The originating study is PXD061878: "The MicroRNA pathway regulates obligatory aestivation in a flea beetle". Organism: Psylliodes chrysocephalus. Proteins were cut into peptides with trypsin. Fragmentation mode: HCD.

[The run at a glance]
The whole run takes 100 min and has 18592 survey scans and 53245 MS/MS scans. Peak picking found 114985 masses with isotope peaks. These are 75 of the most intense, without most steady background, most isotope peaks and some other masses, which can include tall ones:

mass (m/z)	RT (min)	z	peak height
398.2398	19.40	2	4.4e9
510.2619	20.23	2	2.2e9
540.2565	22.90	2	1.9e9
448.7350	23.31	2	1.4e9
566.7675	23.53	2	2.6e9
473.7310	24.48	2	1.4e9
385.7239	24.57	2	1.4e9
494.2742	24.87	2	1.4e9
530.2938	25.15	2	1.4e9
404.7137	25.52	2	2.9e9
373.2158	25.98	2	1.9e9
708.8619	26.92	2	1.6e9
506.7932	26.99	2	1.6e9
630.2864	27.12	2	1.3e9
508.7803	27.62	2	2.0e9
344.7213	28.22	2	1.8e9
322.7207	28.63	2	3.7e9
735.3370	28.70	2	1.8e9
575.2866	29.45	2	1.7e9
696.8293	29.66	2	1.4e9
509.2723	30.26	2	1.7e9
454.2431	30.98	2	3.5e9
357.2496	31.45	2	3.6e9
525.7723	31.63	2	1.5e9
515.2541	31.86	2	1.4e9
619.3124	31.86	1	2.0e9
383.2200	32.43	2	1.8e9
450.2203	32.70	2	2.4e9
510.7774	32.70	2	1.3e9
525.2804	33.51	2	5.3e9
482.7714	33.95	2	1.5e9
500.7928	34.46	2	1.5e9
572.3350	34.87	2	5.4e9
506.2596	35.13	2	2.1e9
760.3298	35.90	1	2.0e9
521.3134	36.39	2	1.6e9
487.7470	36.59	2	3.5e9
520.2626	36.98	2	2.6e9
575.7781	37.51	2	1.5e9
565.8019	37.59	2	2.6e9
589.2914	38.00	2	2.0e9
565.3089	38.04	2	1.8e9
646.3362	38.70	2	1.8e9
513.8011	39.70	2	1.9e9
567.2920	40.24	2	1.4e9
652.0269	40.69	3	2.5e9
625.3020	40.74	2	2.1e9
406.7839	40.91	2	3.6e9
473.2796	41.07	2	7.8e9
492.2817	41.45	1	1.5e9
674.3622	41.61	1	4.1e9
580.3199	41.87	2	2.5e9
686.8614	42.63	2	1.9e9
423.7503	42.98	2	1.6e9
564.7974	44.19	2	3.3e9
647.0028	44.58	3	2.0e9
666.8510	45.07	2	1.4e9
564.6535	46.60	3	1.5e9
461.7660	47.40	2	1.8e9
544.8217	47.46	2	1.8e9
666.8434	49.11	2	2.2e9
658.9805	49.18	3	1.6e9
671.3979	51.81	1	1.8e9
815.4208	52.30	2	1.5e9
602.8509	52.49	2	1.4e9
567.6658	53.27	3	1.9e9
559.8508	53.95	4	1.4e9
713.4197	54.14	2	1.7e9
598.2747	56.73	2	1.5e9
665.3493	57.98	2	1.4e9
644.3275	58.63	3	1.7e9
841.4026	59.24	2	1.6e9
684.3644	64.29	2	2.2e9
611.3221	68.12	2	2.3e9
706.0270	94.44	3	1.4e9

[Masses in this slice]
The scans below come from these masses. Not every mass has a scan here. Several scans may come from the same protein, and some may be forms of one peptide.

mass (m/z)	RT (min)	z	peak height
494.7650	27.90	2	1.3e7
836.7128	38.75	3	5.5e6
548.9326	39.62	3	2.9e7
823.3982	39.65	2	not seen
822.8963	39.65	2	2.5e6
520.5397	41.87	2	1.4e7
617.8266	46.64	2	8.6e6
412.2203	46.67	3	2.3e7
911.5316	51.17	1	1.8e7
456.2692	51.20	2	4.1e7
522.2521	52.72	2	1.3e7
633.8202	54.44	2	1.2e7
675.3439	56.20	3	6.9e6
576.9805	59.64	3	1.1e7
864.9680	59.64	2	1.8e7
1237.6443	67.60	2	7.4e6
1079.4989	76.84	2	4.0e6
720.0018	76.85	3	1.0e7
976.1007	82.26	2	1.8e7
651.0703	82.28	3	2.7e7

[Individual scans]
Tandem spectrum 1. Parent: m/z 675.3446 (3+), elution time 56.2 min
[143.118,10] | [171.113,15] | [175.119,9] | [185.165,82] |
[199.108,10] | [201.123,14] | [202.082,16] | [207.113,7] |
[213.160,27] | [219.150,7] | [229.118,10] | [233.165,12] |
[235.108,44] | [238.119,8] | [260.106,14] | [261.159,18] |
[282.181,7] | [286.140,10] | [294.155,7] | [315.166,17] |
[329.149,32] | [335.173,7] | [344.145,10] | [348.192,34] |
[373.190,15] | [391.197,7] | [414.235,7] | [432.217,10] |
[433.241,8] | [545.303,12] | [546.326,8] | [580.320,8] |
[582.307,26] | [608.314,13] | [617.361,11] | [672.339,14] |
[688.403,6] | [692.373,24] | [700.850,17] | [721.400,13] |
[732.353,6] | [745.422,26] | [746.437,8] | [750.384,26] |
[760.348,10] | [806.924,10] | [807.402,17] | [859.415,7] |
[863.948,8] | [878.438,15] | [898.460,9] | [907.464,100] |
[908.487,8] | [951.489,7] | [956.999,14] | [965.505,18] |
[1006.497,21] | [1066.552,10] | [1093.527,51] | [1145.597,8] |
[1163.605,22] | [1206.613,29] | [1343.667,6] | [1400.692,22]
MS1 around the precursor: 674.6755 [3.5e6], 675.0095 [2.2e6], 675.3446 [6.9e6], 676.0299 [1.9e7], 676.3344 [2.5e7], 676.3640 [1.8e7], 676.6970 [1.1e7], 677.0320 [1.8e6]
First choice: VC[Carbamidomethyl]LLGC[Carbamidomethyl]GVPTGYGAALNTAK selected as M+2 (prob. 99%)
Source protein: S-(hydroxymethyl)glutathione dehydrogenase (PSYICH_LOCUS11903, A0A9P0CZV4)
Identified fragments: y2-NH3 (201.123); b2 (260.106); b3 (373.190); y4 (433.241); y5 (546.326); y12^2 (582.307); y6 (617.361); y7 (688.403); a7 (732.353); y8 (745.422); b7 (760.348); b8 (859.415); y9 (908.487); y10 (965.505); y11 (1066.552); y12-H2O (1145.597); y12 (1163.605)

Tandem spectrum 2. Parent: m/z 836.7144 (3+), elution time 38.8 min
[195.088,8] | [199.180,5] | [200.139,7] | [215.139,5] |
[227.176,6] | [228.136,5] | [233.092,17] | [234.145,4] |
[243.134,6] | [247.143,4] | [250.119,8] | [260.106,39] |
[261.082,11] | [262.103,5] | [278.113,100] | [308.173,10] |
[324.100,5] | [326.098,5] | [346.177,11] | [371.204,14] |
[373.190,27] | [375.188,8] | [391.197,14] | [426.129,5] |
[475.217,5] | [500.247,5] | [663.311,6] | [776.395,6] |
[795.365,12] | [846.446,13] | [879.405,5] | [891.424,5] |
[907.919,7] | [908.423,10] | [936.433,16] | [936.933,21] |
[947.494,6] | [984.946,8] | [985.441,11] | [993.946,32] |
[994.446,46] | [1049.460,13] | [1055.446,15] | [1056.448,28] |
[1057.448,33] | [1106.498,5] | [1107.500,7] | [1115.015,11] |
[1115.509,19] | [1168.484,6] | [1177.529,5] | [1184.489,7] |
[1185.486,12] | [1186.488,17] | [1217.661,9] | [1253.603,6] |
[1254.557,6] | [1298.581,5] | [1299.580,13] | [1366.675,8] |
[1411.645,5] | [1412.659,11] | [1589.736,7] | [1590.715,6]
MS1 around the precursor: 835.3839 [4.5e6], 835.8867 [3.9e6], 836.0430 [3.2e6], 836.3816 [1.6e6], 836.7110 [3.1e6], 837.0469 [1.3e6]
First choice: YNIEN[Deamidated]GGPAPTHFTDDIYEHSK selected as M+2 (prob. 90%)
Source protein: phosphoglucomutase (alpha-D-glucose-1,6-bisphosphate-dependent) (PSYICH_LOCUS15297, A0A9P0GIZ6)
Identified fragments: int NI-CO (200.139); int IE-CO (215.139); int NI (228.136); y2 (234.145); int IE (243.134); a2 (250.119); b2-H2O (260.106); b2-NH3 (261.082); b2 (278.113); y3 (371.204); b3-H2O (373.190); b3 (391.197); y4 (500.247); y5 (663.311); y6 (776.395); y13^2 (795.365); y15^2 (879.405); y7 (891.424); y16^2 (907.919); y16^2 iso1 (908.423); y17^2 (936.433); y17^2 iso1 (936.933); y18-H2O^2 (984.946); y18-NH3^2 (985.441); y18^2 (993.946); y18^2 iso1 (994.446); y19-H2O^2 (1049.460); y20-NH3^2 (1106.498); y9 (1107.500); y20^2 (1115.015); b11 (1115.509); y10 (1254.557); y13 (1589.736)

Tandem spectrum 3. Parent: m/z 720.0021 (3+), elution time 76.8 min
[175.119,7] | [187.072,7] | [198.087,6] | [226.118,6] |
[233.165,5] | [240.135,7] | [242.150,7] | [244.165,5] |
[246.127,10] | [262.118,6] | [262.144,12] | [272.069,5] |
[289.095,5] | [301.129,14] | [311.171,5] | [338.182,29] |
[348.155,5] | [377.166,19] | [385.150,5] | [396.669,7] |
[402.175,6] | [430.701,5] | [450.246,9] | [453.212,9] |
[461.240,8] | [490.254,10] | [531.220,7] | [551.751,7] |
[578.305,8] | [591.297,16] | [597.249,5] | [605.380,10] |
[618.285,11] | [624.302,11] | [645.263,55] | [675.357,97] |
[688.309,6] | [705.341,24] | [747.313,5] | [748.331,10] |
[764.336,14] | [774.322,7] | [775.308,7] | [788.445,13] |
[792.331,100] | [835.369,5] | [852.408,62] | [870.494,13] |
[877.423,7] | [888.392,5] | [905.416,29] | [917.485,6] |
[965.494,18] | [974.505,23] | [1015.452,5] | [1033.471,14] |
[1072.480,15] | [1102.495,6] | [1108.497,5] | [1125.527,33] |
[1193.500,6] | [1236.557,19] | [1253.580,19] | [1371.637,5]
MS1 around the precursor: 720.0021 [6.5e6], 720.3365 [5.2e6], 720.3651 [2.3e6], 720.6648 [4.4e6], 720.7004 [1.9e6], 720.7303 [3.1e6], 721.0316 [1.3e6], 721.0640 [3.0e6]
First choice: HYTENFIQC[Carbamidomethyl]IFNTLDDK (prob. 99%)
Source protein: phosphoglucomutase (alpha-D-glucose-1,6-bisphosphate-dependent) (PSYICH_LOCUS15297, A0A9P0GIZ6)
Identified fragments: int IQ (242.150); int NF (262.118); int QC[Carbamidomethyl] (289.095); b2 (301.129); y3 (377.166); b6^2 (396.669); b3 (402.175); b7^2 (453.212); y4 (490.254); b4 (531.220); y5 (591.297); b9^2 (597.249); y10-H2O^2 (618.285); b5 (645.263); y6-NH3 (688.309); y6 (705.341); a6 (764.336); b6-H2O (774.322); b6-NH3 (775.308); b6 (792.331); y7 (852.408); a7 (877.423); b7-NH3 (888.392); b7 (905.416); y8 (965.494); b8-H2O (1015.452); b8 (1033.471); y9-NH3 (1108.497); y9 (1125.527); b9 (1193.500); y10-NH3 (1236.557); y10 (1253.580)

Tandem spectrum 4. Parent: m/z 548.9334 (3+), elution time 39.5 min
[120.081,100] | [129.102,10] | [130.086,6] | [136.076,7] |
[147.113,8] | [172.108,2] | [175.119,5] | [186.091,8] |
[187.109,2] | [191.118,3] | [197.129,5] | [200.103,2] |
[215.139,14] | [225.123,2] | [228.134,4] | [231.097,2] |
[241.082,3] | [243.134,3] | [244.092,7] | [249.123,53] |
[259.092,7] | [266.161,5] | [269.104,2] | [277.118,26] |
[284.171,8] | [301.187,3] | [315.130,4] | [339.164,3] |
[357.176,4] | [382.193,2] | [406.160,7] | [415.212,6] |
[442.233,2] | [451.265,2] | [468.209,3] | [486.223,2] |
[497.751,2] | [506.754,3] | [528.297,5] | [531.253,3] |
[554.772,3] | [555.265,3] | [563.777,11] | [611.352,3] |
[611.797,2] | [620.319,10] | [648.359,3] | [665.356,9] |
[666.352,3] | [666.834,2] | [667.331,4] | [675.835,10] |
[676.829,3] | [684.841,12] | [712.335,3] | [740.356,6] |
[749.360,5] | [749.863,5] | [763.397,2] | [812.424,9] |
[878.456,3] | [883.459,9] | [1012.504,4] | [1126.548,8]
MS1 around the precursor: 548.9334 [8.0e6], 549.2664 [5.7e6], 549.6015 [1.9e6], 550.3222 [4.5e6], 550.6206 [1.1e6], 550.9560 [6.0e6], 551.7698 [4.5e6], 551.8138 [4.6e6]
First choice: FEEINEAFHLMHK (prob. 99%)
Source protein: S-(hydroxymethyl)glutathione dehydrogenase (PSYICH_LOCUS11903, A0A9P0CZV4)
Identified fragments: imm F (120.081); y1-H2O (129.102); y1-NH3 (130.086); y1 (147.113); int EI-CO (215.139); int EI-H2O (225.123); int IN (228.134); int EE-CO (231.097); int EE-H2O (241.082); int EI (243.134); int NE (244.092); a2 (249.123); int EE (259.092); y2-H2O (266.161); b2 (277.118); y2 (284.171); int NEA (315.130); int EIN-H2O (339.164); int EIN (357.176); int HLM (382.193); b3 (406.160); y3 (415.212); y7^2 (442.233); int EEIN (486.223); y8-H2O^2 (497.751); y8^2 (506.754); y4 (528.297); y9-H2O^2 (554.772); y9-NH3^2 (555.265); y9^2 (563.777); y10^2 (620.319); y5 (665.356); y11-H2O^2 (675.835); y11^2 (684.841); y12-H2O^2 (740.356); y12^2 (749.360); y12^2 iso1 (749.863); y6 (812.424); y7 (883.459); y8 (1012.504); y9 (1126.548)

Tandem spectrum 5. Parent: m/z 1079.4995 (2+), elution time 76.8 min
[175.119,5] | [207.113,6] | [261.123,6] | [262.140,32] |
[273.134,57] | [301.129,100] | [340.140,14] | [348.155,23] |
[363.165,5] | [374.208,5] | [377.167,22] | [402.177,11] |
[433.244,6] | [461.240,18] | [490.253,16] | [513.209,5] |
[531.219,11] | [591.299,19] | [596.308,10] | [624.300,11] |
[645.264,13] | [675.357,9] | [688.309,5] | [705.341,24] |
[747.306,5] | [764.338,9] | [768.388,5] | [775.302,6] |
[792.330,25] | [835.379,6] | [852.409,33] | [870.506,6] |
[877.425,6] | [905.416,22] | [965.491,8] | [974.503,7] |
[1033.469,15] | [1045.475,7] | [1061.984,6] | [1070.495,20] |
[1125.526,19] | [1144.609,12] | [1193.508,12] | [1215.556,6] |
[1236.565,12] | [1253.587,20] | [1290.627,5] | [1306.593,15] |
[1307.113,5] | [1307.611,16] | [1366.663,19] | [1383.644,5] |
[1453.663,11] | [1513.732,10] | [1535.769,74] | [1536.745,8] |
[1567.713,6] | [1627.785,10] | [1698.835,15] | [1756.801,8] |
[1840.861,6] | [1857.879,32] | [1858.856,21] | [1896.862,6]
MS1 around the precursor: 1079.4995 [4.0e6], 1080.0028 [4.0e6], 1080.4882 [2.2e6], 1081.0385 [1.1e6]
Same neutral mass as scan 3, in a different charge state and at about the same time. The peaks in common include scan 3's y3, y4, y5, y6, y7, y8, y9 and y10.
First choice: HYTENFIQC[Carbamidomethyl]IFNTLDDK (prob. 99%)
Source protein: phosphoglucomutase (alpha-D-glucose-1,6-bisphosphate-dependent) (PSYICH_LOCUS15297, A0A9P0GIZ6)
Identified fragments: y2 (262.140); a2 (273.134); b2 (301.129); int FNT (363.165); y3 (377.167); b3 (402.177); y4 (490.253); b4-H2O (513.209); b4 (531.219); y5 (591.299); b5 (645.264); y6-NH3 (688.309); y6 (705.341); a6 (764.338); b6-NH3 (775.302); b6 (792.330); y7-NH3 (835.379); y7 (852.409); a7 (877.425); b7 (905.416); y8 (965.491); b8 (1033.469); parent-H2O^2 (1070.495); y9 (1125.526); b9 (1193.508); y10-NH3 (1236.565); y10 (1253.587); b10 (1306.593); y11 (1366.663); b11 (1453.663); y12 (1513.732); b12 (1567.713); y13 (1627.785); y14 (1756.801); y15-NH3 (1840.861); y15 (1857.879); b15 (1896.862)

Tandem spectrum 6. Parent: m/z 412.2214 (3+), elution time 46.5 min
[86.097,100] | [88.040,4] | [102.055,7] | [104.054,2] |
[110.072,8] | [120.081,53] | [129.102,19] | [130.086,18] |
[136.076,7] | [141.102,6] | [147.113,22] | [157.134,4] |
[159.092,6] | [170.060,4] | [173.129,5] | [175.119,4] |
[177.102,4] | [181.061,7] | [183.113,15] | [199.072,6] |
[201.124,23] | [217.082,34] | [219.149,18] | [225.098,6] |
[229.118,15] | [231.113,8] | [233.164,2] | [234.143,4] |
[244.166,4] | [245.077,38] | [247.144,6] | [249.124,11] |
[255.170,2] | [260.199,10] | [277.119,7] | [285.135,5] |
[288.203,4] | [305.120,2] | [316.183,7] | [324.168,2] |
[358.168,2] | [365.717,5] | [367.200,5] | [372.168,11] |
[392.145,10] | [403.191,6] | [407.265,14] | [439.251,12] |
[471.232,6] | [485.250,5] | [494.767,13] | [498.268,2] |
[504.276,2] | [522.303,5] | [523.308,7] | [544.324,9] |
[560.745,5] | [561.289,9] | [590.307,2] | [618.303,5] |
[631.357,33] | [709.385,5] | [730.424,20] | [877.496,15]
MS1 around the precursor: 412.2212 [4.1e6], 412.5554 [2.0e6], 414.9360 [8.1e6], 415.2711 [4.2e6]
First choice: LDEFVSHFLK (prob. 99%)
Source protein: S-(hydroxymethyl)glutathione dehydrogenase (PSYICH_LOCUS11903, A0A9P0CZV4)
Identified fragments: imm L/I (86.097); imm D (88.040); imm E (102.055); imm H (110.072); imm F (120.081); y1-H2O (129.102); y1-NH3 (130.086); y1 (147.113); a2 (201.124); int DE-CO (217.082); int FV-CO (219.149); int SH (225.098); b2 (229.118); int DE (245.077); int FV (247.144); int EF-CO (249.124); y2 (260.199); int EF (277.119); int HF (285.135); y5^2 (316.183); int VSH (324.168); y6^2 (365.717); int SHF (372.168); int DEF (392.145); y3 (407.265); y7^2 (439.251); int SHFL (485.250); y8-H2O^2 (494.767); y4 (544.324); y9^2 (561.289); y5 (631.357); y6 (730.424); y7 (877.496)

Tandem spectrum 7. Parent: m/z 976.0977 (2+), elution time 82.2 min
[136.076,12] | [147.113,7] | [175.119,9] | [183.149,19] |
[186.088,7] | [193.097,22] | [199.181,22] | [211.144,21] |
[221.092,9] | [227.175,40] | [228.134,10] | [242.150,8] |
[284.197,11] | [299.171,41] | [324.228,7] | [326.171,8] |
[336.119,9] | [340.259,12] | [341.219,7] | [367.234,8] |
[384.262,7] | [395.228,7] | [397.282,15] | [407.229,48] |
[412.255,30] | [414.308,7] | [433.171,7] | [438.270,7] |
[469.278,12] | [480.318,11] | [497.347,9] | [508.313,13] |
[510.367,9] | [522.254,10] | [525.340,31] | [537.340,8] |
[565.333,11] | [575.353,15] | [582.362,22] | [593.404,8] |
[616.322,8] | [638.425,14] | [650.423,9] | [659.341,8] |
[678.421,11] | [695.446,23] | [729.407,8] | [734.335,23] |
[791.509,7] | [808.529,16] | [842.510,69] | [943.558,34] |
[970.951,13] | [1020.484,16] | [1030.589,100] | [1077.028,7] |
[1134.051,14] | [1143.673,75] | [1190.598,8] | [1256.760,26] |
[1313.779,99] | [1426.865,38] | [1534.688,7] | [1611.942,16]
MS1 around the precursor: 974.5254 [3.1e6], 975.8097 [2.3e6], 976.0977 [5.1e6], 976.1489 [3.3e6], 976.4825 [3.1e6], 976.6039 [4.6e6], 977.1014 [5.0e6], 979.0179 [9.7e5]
First choice: LIIGQLGLLSTPAVSSLIR (prob. 99%)
Source protein: phosphoglucomutase (alpha-D-glucose-1,6-bisphosphate-dependent) (PSYICH_LOCUS15297, A0A9P0GIZ6)
Identified fragments: y1 (175.119); int GQ (186.088); a2 (199.181); b2 (227.175); int QL (242.150); int IIG (284.197); int IGQ (299.171); b3 (340.259); y3-NH3 (384.262); b4 (397.282); int IIGQ (412.255); a5 (497.347); b5-NH3 (508.313); b5 (525.340); y5 (575.353); b6 (638.425); b7-NH3 (678.421); b7 (695.446); b8-NH3 (791.509); b8 (808.529); y8 (842.510); y9 (943.558); y10 (1030.589); y11 (1143.673); y12 (1256.760); y13 (1313.779); y14 (1426.865); y16 (1611.942)

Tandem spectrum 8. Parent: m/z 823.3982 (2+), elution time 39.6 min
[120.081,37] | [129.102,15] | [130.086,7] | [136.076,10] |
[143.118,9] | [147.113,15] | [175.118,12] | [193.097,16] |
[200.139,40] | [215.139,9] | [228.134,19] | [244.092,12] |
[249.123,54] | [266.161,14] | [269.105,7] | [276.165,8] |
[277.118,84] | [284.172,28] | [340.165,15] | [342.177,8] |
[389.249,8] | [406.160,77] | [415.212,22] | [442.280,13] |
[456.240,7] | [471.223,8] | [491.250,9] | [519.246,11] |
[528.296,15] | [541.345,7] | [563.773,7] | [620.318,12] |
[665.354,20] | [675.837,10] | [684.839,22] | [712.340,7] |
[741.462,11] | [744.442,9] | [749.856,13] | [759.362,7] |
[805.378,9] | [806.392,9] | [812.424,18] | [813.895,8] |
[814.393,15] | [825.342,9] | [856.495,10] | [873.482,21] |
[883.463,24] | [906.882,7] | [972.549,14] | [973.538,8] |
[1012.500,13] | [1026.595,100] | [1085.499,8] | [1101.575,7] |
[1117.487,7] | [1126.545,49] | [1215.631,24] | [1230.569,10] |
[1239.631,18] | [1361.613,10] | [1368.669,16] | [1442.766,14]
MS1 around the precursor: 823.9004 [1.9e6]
First choice: FEEINEAFHLMHK selected as M+1 (prob. 99%)
Source protein: S-(hydroxymethyl)glutathione dehydrogenase (PSYICH_LOCUS11903, A0A9P0CZV4)
Identified fragments: imm F (120.081); y1-H2O (129.102); y1-NH3 (130.086); y1 (147.113); int IN-CO (200.139); int IN (228.134); int NE (244.092); a2 (249.123); y2-H2O (266.161); int MH (269.105); b2 (277.118); y2 (284.172); b3 (406.160); y3 (415.212); a4 (491.250); b4 (519.246); y4 (528.296); y9^2 (563.773); y10^2 (620.318); y5 (665.354); y11-H2O^2 (675.837); y11^2 (684.839); y6 (812.424); parent-H2O^2 (813.895); parent-H2O^2 iso1 (814.393); y7 (883.463); y8 (1012.500); b9 (1117.487); y9 (1126.545); b10 (1230.569); y10 (1239.631); b11 (1361.613); y11 (1368.669)

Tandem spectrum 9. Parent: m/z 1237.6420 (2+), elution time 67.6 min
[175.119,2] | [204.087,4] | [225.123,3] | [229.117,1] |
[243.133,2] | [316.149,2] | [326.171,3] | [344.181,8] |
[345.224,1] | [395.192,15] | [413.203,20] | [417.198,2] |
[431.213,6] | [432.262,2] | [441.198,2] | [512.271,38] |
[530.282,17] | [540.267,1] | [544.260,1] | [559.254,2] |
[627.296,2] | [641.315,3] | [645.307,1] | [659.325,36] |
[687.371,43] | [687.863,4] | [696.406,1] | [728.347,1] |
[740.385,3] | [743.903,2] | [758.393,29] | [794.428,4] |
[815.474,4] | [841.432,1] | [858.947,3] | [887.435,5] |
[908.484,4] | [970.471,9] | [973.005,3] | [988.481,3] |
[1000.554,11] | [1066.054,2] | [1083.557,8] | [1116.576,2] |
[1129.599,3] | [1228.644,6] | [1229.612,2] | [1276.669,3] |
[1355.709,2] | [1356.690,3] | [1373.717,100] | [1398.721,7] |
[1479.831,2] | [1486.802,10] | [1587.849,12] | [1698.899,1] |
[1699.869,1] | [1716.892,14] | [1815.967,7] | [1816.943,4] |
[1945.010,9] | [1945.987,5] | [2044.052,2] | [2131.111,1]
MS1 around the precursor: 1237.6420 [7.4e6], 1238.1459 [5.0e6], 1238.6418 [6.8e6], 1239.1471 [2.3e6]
First choice: [Acetyl]-SLTSVEVETIPFEGQKPGTSGLR (prob. 99%)
Source protein: phosphoglucomutase (alpha-D-glucose-1,6-bisphosphate-dependent) (PSYICH_LOCUS15297, A0A9P0GIZ6)
Identified fragments: y1 (175.119); b2-H2O (225.123); int VE (229.117); b2 (243.133); int SVE (316.149); b3-H2O (326.171); b3 (344.181); y3 (345.224); b4-H2O (413.203); int TSVE (417.198); b4 (431.213); b5-H2O (512.271); b5 (530.282); int PFEGQ (559.254); b6-H2O (641.315); b6 (659.325); b7-H2O (740.385); y14^2 (743.903); b7 (758.393); y15^2 (794.428); y8 (815.474); y16^2 (858.947); b8 (887.435); y17^2 (908.484); b9-H2O (970.471); y18^2 (973.005); b9 (988.481); y10 (1000.554); y20^2 (1066.054); b10-H2O (1083.557); y21^2 (1116.576); y11 (1129.599); parent-H2O^2 (1228.644); y12 (1276.669); y13-H2O (1355.709); y13-NH3 (1356.690); y13 (1373.717); y14 (1486.802); y15 (1587.849); y16-NH3 (1699.869); y16 (1716.892); y17 (1815.967); y18 (1945.010); y20 (2131.111)

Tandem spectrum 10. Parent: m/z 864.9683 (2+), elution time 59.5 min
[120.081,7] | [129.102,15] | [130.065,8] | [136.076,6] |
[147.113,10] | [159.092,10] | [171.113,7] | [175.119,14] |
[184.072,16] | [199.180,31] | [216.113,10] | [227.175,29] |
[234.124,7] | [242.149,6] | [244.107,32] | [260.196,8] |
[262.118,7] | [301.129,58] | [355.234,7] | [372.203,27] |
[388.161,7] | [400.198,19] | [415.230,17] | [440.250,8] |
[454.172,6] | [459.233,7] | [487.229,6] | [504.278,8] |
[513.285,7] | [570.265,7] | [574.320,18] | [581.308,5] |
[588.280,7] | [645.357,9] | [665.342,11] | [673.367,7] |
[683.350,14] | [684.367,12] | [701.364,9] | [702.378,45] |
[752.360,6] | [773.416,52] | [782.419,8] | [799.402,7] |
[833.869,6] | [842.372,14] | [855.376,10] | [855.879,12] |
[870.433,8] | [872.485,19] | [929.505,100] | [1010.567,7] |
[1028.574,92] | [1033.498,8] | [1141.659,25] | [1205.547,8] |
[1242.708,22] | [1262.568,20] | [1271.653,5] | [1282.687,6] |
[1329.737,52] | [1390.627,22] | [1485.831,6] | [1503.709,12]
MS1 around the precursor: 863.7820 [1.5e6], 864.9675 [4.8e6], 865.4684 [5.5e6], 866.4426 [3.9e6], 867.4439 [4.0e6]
First choice: GWGVSTIVGVAGAGQEIK (prob. 99%)
Source protein: S-(hydroxymethyl)glutathione dehydrogenase (PSYICH_LOCUS11903, A0A9P0CZV4)
Identified fragments: y1-H2O (129.102); y1 (147.113); imm W (159.092); int VA (171.113); a2 (216.113); b2 (244.107); y2 (260.196); b3 (301.129); a4 (372.203); b4 (400.198); a5 (459.233); b5 (487.229); b6-H2O (570.265); y5 (574.320); b6 (588.280); y6 (645.357); a7 (673.367); b7-H2O (683.350); y7-H2O (684.367); b7 (701.364); y7 (702.378); y8 (773.416); b8-H2O (782.419); y9 (872.485); y10 (929.505); y11-H2O (1010.567); y11 (1028.574); y12 (1141.659); y13 (1242.708); y14 (1329.737); y16 (1485.831)

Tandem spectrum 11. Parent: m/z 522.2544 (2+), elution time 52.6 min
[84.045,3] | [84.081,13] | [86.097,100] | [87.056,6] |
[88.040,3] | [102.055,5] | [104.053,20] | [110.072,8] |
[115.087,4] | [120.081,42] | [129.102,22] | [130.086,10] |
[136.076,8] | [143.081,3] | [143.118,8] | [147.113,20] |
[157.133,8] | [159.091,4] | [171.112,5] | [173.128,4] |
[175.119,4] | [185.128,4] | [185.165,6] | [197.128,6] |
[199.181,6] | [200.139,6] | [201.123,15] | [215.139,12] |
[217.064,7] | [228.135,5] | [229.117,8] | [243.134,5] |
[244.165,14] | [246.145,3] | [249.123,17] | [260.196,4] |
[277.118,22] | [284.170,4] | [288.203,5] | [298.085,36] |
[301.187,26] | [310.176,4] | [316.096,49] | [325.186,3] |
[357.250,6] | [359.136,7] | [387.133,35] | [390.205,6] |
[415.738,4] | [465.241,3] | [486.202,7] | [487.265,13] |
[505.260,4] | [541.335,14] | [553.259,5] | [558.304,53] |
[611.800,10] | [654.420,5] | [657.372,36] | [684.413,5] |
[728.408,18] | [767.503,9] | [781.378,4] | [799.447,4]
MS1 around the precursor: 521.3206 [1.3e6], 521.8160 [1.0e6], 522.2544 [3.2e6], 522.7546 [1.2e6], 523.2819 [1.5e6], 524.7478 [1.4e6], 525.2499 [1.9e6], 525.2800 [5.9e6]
First choice: C[Pyro-carbamidomethyl]TAAVAWGPK (prob. 75%) / something else (prob. 25%)
Source protein: S-(hydroxymethyl)glutathione dehydrogenase (PSYICH_LOCUS11903, A0A9P0CZV4), if the peptide is right
Identified fragments: imm K-NH3 (84.081); int AA-CO (115.087); y1-H2O (129.102); y1-NH3 (130.086); int AA (143.081); int AV-CO (143.118); y1 (147.113); imm W (159.091); int AV (171.112); a2 (217.064); y2 (244.165); b3-H2O (298.085); y3 (301.187); b3 (316.096); a4 (359.136); b4 (387.133); b5 (486.202); y4 (487.265); y5 (558.304); y6 (657.372); y7 (728.408); y8 (799.447)

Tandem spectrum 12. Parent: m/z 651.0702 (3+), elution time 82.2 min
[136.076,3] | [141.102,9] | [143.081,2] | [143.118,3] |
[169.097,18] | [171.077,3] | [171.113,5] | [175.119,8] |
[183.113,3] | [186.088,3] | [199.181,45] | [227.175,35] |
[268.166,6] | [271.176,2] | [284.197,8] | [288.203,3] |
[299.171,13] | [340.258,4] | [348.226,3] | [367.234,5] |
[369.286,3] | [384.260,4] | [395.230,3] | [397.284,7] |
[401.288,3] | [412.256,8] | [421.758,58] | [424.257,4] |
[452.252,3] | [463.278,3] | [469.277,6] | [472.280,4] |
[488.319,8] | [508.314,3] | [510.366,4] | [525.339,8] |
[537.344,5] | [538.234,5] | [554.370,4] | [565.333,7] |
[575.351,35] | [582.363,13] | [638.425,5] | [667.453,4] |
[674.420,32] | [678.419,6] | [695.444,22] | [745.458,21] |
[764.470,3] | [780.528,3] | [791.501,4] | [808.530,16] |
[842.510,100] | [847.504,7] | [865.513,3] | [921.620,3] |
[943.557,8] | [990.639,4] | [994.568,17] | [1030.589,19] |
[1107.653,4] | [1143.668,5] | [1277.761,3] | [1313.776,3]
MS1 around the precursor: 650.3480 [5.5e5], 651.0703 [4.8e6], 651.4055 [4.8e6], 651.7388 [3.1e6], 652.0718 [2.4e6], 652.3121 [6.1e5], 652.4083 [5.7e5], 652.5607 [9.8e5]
Same neutral mass as scan 7, at another charge and at about the same time. Recurring here: that scan's b8, y1, y5, y8, y9, y10, y11 and y13.
First choice: LIIGQLGLLSTPAVSSLIR (prob. 99%)
Source protein: phosphoglucomutase (alpha-D-glucose-1,6-bisphosphate-dependent) (PSYICH_LOCUS15297, A0A9P0GIZ6)
Identified fragments: int PA-CO (141.102); int IG-CO (143.118); int PA (169.097); int IG (171.113); y1 (175.119); int GQ (186.088); a2 (199.181); b2 (227.175); int PAV (268.166); y2-NH3 (271.176); int IIG (284.197); y2 (288.203); int IGQ (299.171); b3 (340.258); a4 (369.286); y3-NH3 (384.260); b4 (397.284); y3 (401.288); int IIGQ (412.256); y8^2 (421.758); y9-H2O^2 (463.278); y9^2 (472.280); y4 (488.319); b5-NH3 (508.314); b5 (525.339); y5 (575.351); b6 (638.425); a7 (667.453); y6 (674.420); b7-NH3 (678.419); b7 (695.444); y7 (745.458); b8-NH3 (791.501); b8 (808.530); y8 (842.510); b9 (921.620); y9 (943.557); b10-H2O (990.639); y10 (1030.589); y11 (1143.668); y13 (1313.776)

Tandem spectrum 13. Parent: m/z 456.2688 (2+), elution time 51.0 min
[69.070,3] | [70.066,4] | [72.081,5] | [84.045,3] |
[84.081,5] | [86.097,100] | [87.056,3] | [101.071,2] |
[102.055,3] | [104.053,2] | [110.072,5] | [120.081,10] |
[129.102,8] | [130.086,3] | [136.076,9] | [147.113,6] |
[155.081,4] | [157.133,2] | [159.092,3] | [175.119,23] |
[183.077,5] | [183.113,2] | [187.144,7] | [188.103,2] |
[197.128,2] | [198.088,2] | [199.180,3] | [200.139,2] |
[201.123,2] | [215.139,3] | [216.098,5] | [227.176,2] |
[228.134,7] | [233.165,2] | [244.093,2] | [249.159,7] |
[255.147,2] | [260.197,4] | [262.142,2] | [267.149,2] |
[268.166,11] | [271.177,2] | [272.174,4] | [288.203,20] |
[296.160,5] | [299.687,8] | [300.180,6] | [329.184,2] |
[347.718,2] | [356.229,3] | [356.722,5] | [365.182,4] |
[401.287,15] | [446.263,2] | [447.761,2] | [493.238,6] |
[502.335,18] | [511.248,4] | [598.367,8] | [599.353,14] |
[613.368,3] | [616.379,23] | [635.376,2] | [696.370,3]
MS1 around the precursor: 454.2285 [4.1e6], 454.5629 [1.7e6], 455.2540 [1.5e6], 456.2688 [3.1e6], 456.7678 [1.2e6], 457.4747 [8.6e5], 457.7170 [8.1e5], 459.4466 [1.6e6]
First choice: [Gln->pyro-Glu]-QAINTIIR (prob. 99%)
Source protein: phosphoglucomutase (alpha-D-glucose-1,6-bisphosphate-dependent) (PSYICH_LOCUS15297, A0A9P0GIZ6)
Identified fragments: a1 (84.045); imm L/I (86.097); imm N (87.056); imm Q (101.071); a2 (155.081); y1 (175.119); b2 (183.077); int TI-CO (187.144); int NT-CO (188.103); int TI-H2O (197.128); int NT-H2O (198.088); int II-CO (199.180); int IN-CO (200.139); int TI (215.139); int NT (216.098); int II (227.176); int IN (228.134); a3 (268.166); y2-NH3 (271.177); y2 (288.203); b3 (296.160); y5-H2O^2 (299.687); y5-NH3^2 (300.180); int INT (329.184); y6-H2O^2 (356.229); y6-NH3^2 (356.722); y3 (401.287); b5-H2O (493.238); y4 (502.335); b5 (511.248); y5-H2O (598.367); y5-NH3 (599.353); y5 (616.379)

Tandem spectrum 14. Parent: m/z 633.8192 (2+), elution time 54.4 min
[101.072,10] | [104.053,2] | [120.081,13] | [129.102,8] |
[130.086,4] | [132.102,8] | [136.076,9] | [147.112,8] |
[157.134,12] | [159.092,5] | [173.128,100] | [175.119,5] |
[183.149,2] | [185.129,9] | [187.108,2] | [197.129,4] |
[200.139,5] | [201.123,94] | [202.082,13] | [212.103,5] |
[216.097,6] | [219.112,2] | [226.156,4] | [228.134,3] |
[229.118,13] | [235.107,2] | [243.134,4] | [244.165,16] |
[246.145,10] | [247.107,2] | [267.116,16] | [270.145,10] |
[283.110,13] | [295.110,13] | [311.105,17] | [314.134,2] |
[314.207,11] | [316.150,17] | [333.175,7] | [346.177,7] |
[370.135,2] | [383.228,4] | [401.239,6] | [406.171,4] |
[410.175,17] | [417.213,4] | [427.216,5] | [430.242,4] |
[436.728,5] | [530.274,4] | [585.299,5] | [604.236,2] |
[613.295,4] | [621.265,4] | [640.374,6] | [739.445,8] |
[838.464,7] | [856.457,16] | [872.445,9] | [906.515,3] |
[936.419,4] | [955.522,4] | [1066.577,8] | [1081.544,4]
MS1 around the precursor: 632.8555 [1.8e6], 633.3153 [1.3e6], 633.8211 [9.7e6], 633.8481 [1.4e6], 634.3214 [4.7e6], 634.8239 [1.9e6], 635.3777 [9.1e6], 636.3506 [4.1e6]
First choice: TVLSFGNSQSNL (prob. 99%)
Source protein: S-(hydroxymethyl)glutathione dehydrogenase (PSYICH_LOCUS11903, A0A9P0CZV4)
Identified fragments: imm Q (101.072); imm F (120.081); y1 (132.102); a2 (173.128); b2 (201.123); int NS (202.082); int SQ (216.097); y2-H2O (228.134); y2-NH3 (229.118); int SF (235.107); y2 (246.145); b3 (314.207); y3-NH3 (316.150); y3 (333.175); b4-H2O (383.228); b4 (401.239); int SFGN (406.171)

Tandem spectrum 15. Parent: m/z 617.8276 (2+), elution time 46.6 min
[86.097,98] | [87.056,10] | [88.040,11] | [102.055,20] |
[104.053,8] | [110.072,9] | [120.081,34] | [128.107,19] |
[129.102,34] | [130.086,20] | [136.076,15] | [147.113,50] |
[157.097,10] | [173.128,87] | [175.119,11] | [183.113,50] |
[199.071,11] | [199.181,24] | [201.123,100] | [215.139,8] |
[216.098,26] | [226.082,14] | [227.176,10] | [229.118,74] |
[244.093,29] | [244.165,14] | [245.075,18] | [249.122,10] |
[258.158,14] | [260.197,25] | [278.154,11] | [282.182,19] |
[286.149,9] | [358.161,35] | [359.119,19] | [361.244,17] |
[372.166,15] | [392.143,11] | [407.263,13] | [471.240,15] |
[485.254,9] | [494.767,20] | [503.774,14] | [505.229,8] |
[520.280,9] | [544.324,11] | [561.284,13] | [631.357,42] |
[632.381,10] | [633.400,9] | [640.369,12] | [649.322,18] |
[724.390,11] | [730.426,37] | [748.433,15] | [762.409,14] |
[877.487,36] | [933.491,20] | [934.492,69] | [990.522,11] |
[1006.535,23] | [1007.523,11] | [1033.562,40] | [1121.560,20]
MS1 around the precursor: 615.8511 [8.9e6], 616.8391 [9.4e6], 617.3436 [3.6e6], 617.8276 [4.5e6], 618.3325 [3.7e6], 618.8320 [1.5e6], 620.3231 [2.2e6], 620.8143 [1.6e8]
Same neutral mass as scan 6, in a different charge state and at about the same time. The peaks in common include that scan's y1, y2, y3, y4, y5, y6, y7 and y9^2.
First choice: LDEFVSHFLK (prob. 99%)
Source protein: S-(hydroxymethyl)glutathione dehydrogenase (PSYICH_LOCUS11903, A0A9P0CZV4)
Identified fragments: imm L/I (86.097); imm D (88.040); imm E (102.055); imm H (110.072); imm F (120.081); y1-H2O (129.102); y1-NH3 (130.086); y1 (147.113); a2 (201.123); b2 (229.118); int DE (245.075); y2 (260.197); b3 (358.161); int SHF (372.166); int DEF (392.143); y3 (407.263); int SHFL (485.254); y8-H2O^2 (494.767); y8^2 (503.774); b4 (505.229); y4 (544.324); y9^2 (561.284); y5 (631.357); y6 (730.426); y7 (877.487); y8 (1006.535); y9 (1121.560)

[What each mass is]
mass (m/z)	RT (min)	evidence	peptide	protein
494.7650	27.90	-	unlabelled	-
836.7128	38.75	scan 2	YNIEN[Deamidated]GGPAPTHFTDDIYEHSK selected as M+2	phosphoglucomutase (alpha-D-glucose-1,6-bisphosphate-dependent) (A0A9P0GIZ6)
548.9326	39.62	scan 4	FEEINEAFHLMHK	S-(hydroxymethyl)glutathione dehydrogenase (A0A9P0CZV4)
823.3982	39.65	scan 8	FEEINEAFHLMHK selected as M+1	S-(hydroxymethyl)glutathione dehydrogenase (A0A9P0CZV4)
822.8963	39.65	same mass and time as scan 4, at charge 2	FEEINEAFHLMHK	S-(hydroxymethyl)glutathione dehydrogenase (A0A9P0CZV4)
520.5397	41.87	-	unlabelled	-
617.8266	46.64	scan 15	LDEFVSHFLK	S-(hydroxymethyl)glutathione dehydrogenase (A0A9P0CZV4)
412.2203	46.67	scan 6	LDEFVSHFLK	S-(hydroxymethyl)glutathione dehydrogenase (A0A9P0CZV4)
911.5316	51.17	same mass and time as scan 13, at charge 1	[Gln->pyro-Glu]-QAINTIIR	phosphoglucomutase (alpha-D-glucose-1,6-bisphosphate-dependent) (A0A9P0GIZ6)
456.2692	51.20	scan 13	[Gln->pyro-Glu]-QAINTIIR	phosphoglucomutase (alpha-D-glucose-1,6-bisphosphate-dependent) (A0A9P0GIZ6)
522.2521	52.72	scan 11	C[Pyro-carbamidomethyl]TAAVAWGPK (uncertain)	S-(hydroxymethyl)glutathione dehydrogenase (A0A9P0CZV4), if the peptide is right
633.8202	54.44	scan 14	TVLSFGNSQSNL	S-(hydroxymethyl)glutathione dehydrogenase (A0A9P0CZV4)
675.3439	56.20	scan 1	VC[Carbamidomethyl]LLGC[Carbamidomethyl]GVPTGYGAALNTAK selected as M+2	S-(hydroxymethyl)glutathione dehydrogenase (A0A9P0CZV4)
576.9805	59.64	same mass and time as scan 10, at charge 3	GWGVSTIVGVAGAGQEIK	S-(hydroxymethyl)glutathione dehydrogenase (A0A9P0CZV4)
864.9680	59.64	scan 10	GWGVSTIVGVAGAGQEIK	S-(hydroxymethyl)glutathione dehydrogenase (A0A9P0CZV4)
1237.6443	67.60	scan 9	[Acetyl]-SLTSVEVETIPFEGQKPGTSGLR	phosphoglucomutase (alpha-D-glucose-1,6-bisphosphate-dependent) (A0A9P0GIZ6)
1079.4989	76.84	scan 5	HYTENFIQC[Carbamidomethyl]IFNTLDDK	phosphoglucomutase (alpha-D-glucose-1,6-bisphosphate-dependent) (A0A9P0GIZ6)
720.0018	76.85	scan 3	HYTENFIQC[Carbamidomethyl]IFNTLDDK	phosphoglucomutase (alpha-D-glucose-1,6-bisphosphate-dependent) (A0A9P0GIZ6)
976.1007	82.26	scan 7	LIIGQLGLLSTPAVSSLIR	phosphoglucomutase (alpha-D-glucose-1,6-bisphosphate-dependent) (A0A9P0GIZ6)
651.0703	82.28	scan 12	LIIGQLGLLSTPAVSSLIR	phosphoglucomutase (alpha-D-glucose-1,6-bisphosphate-dependent) (A0A9P0GIZ6)

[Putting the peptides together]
- Scans 1, 4, 6, 8, 10, 14 and 15: 5 peptides of S-(hydroxymethyl)glutathione dehydrogenase (PSYICH_LOCUS11903, A0A9P0CZV4). These scans cover residues 171-190, 287-304, 344-366 and 372-383 of its 383 residues. Scan 11 may belong here too.
- Scans 2, 3, 5, 7, 9, 12 and 13: 5 peptides of phosphoglucomutase (alpha-D-glucose-1,6-bisphosphate-dependent) (PSYICH_LOCUS15297, A0A9P0GIZ6). These scans cover residues 2-24, 34-50, 68-75, 85-103 and 130-151 of its 563 residues.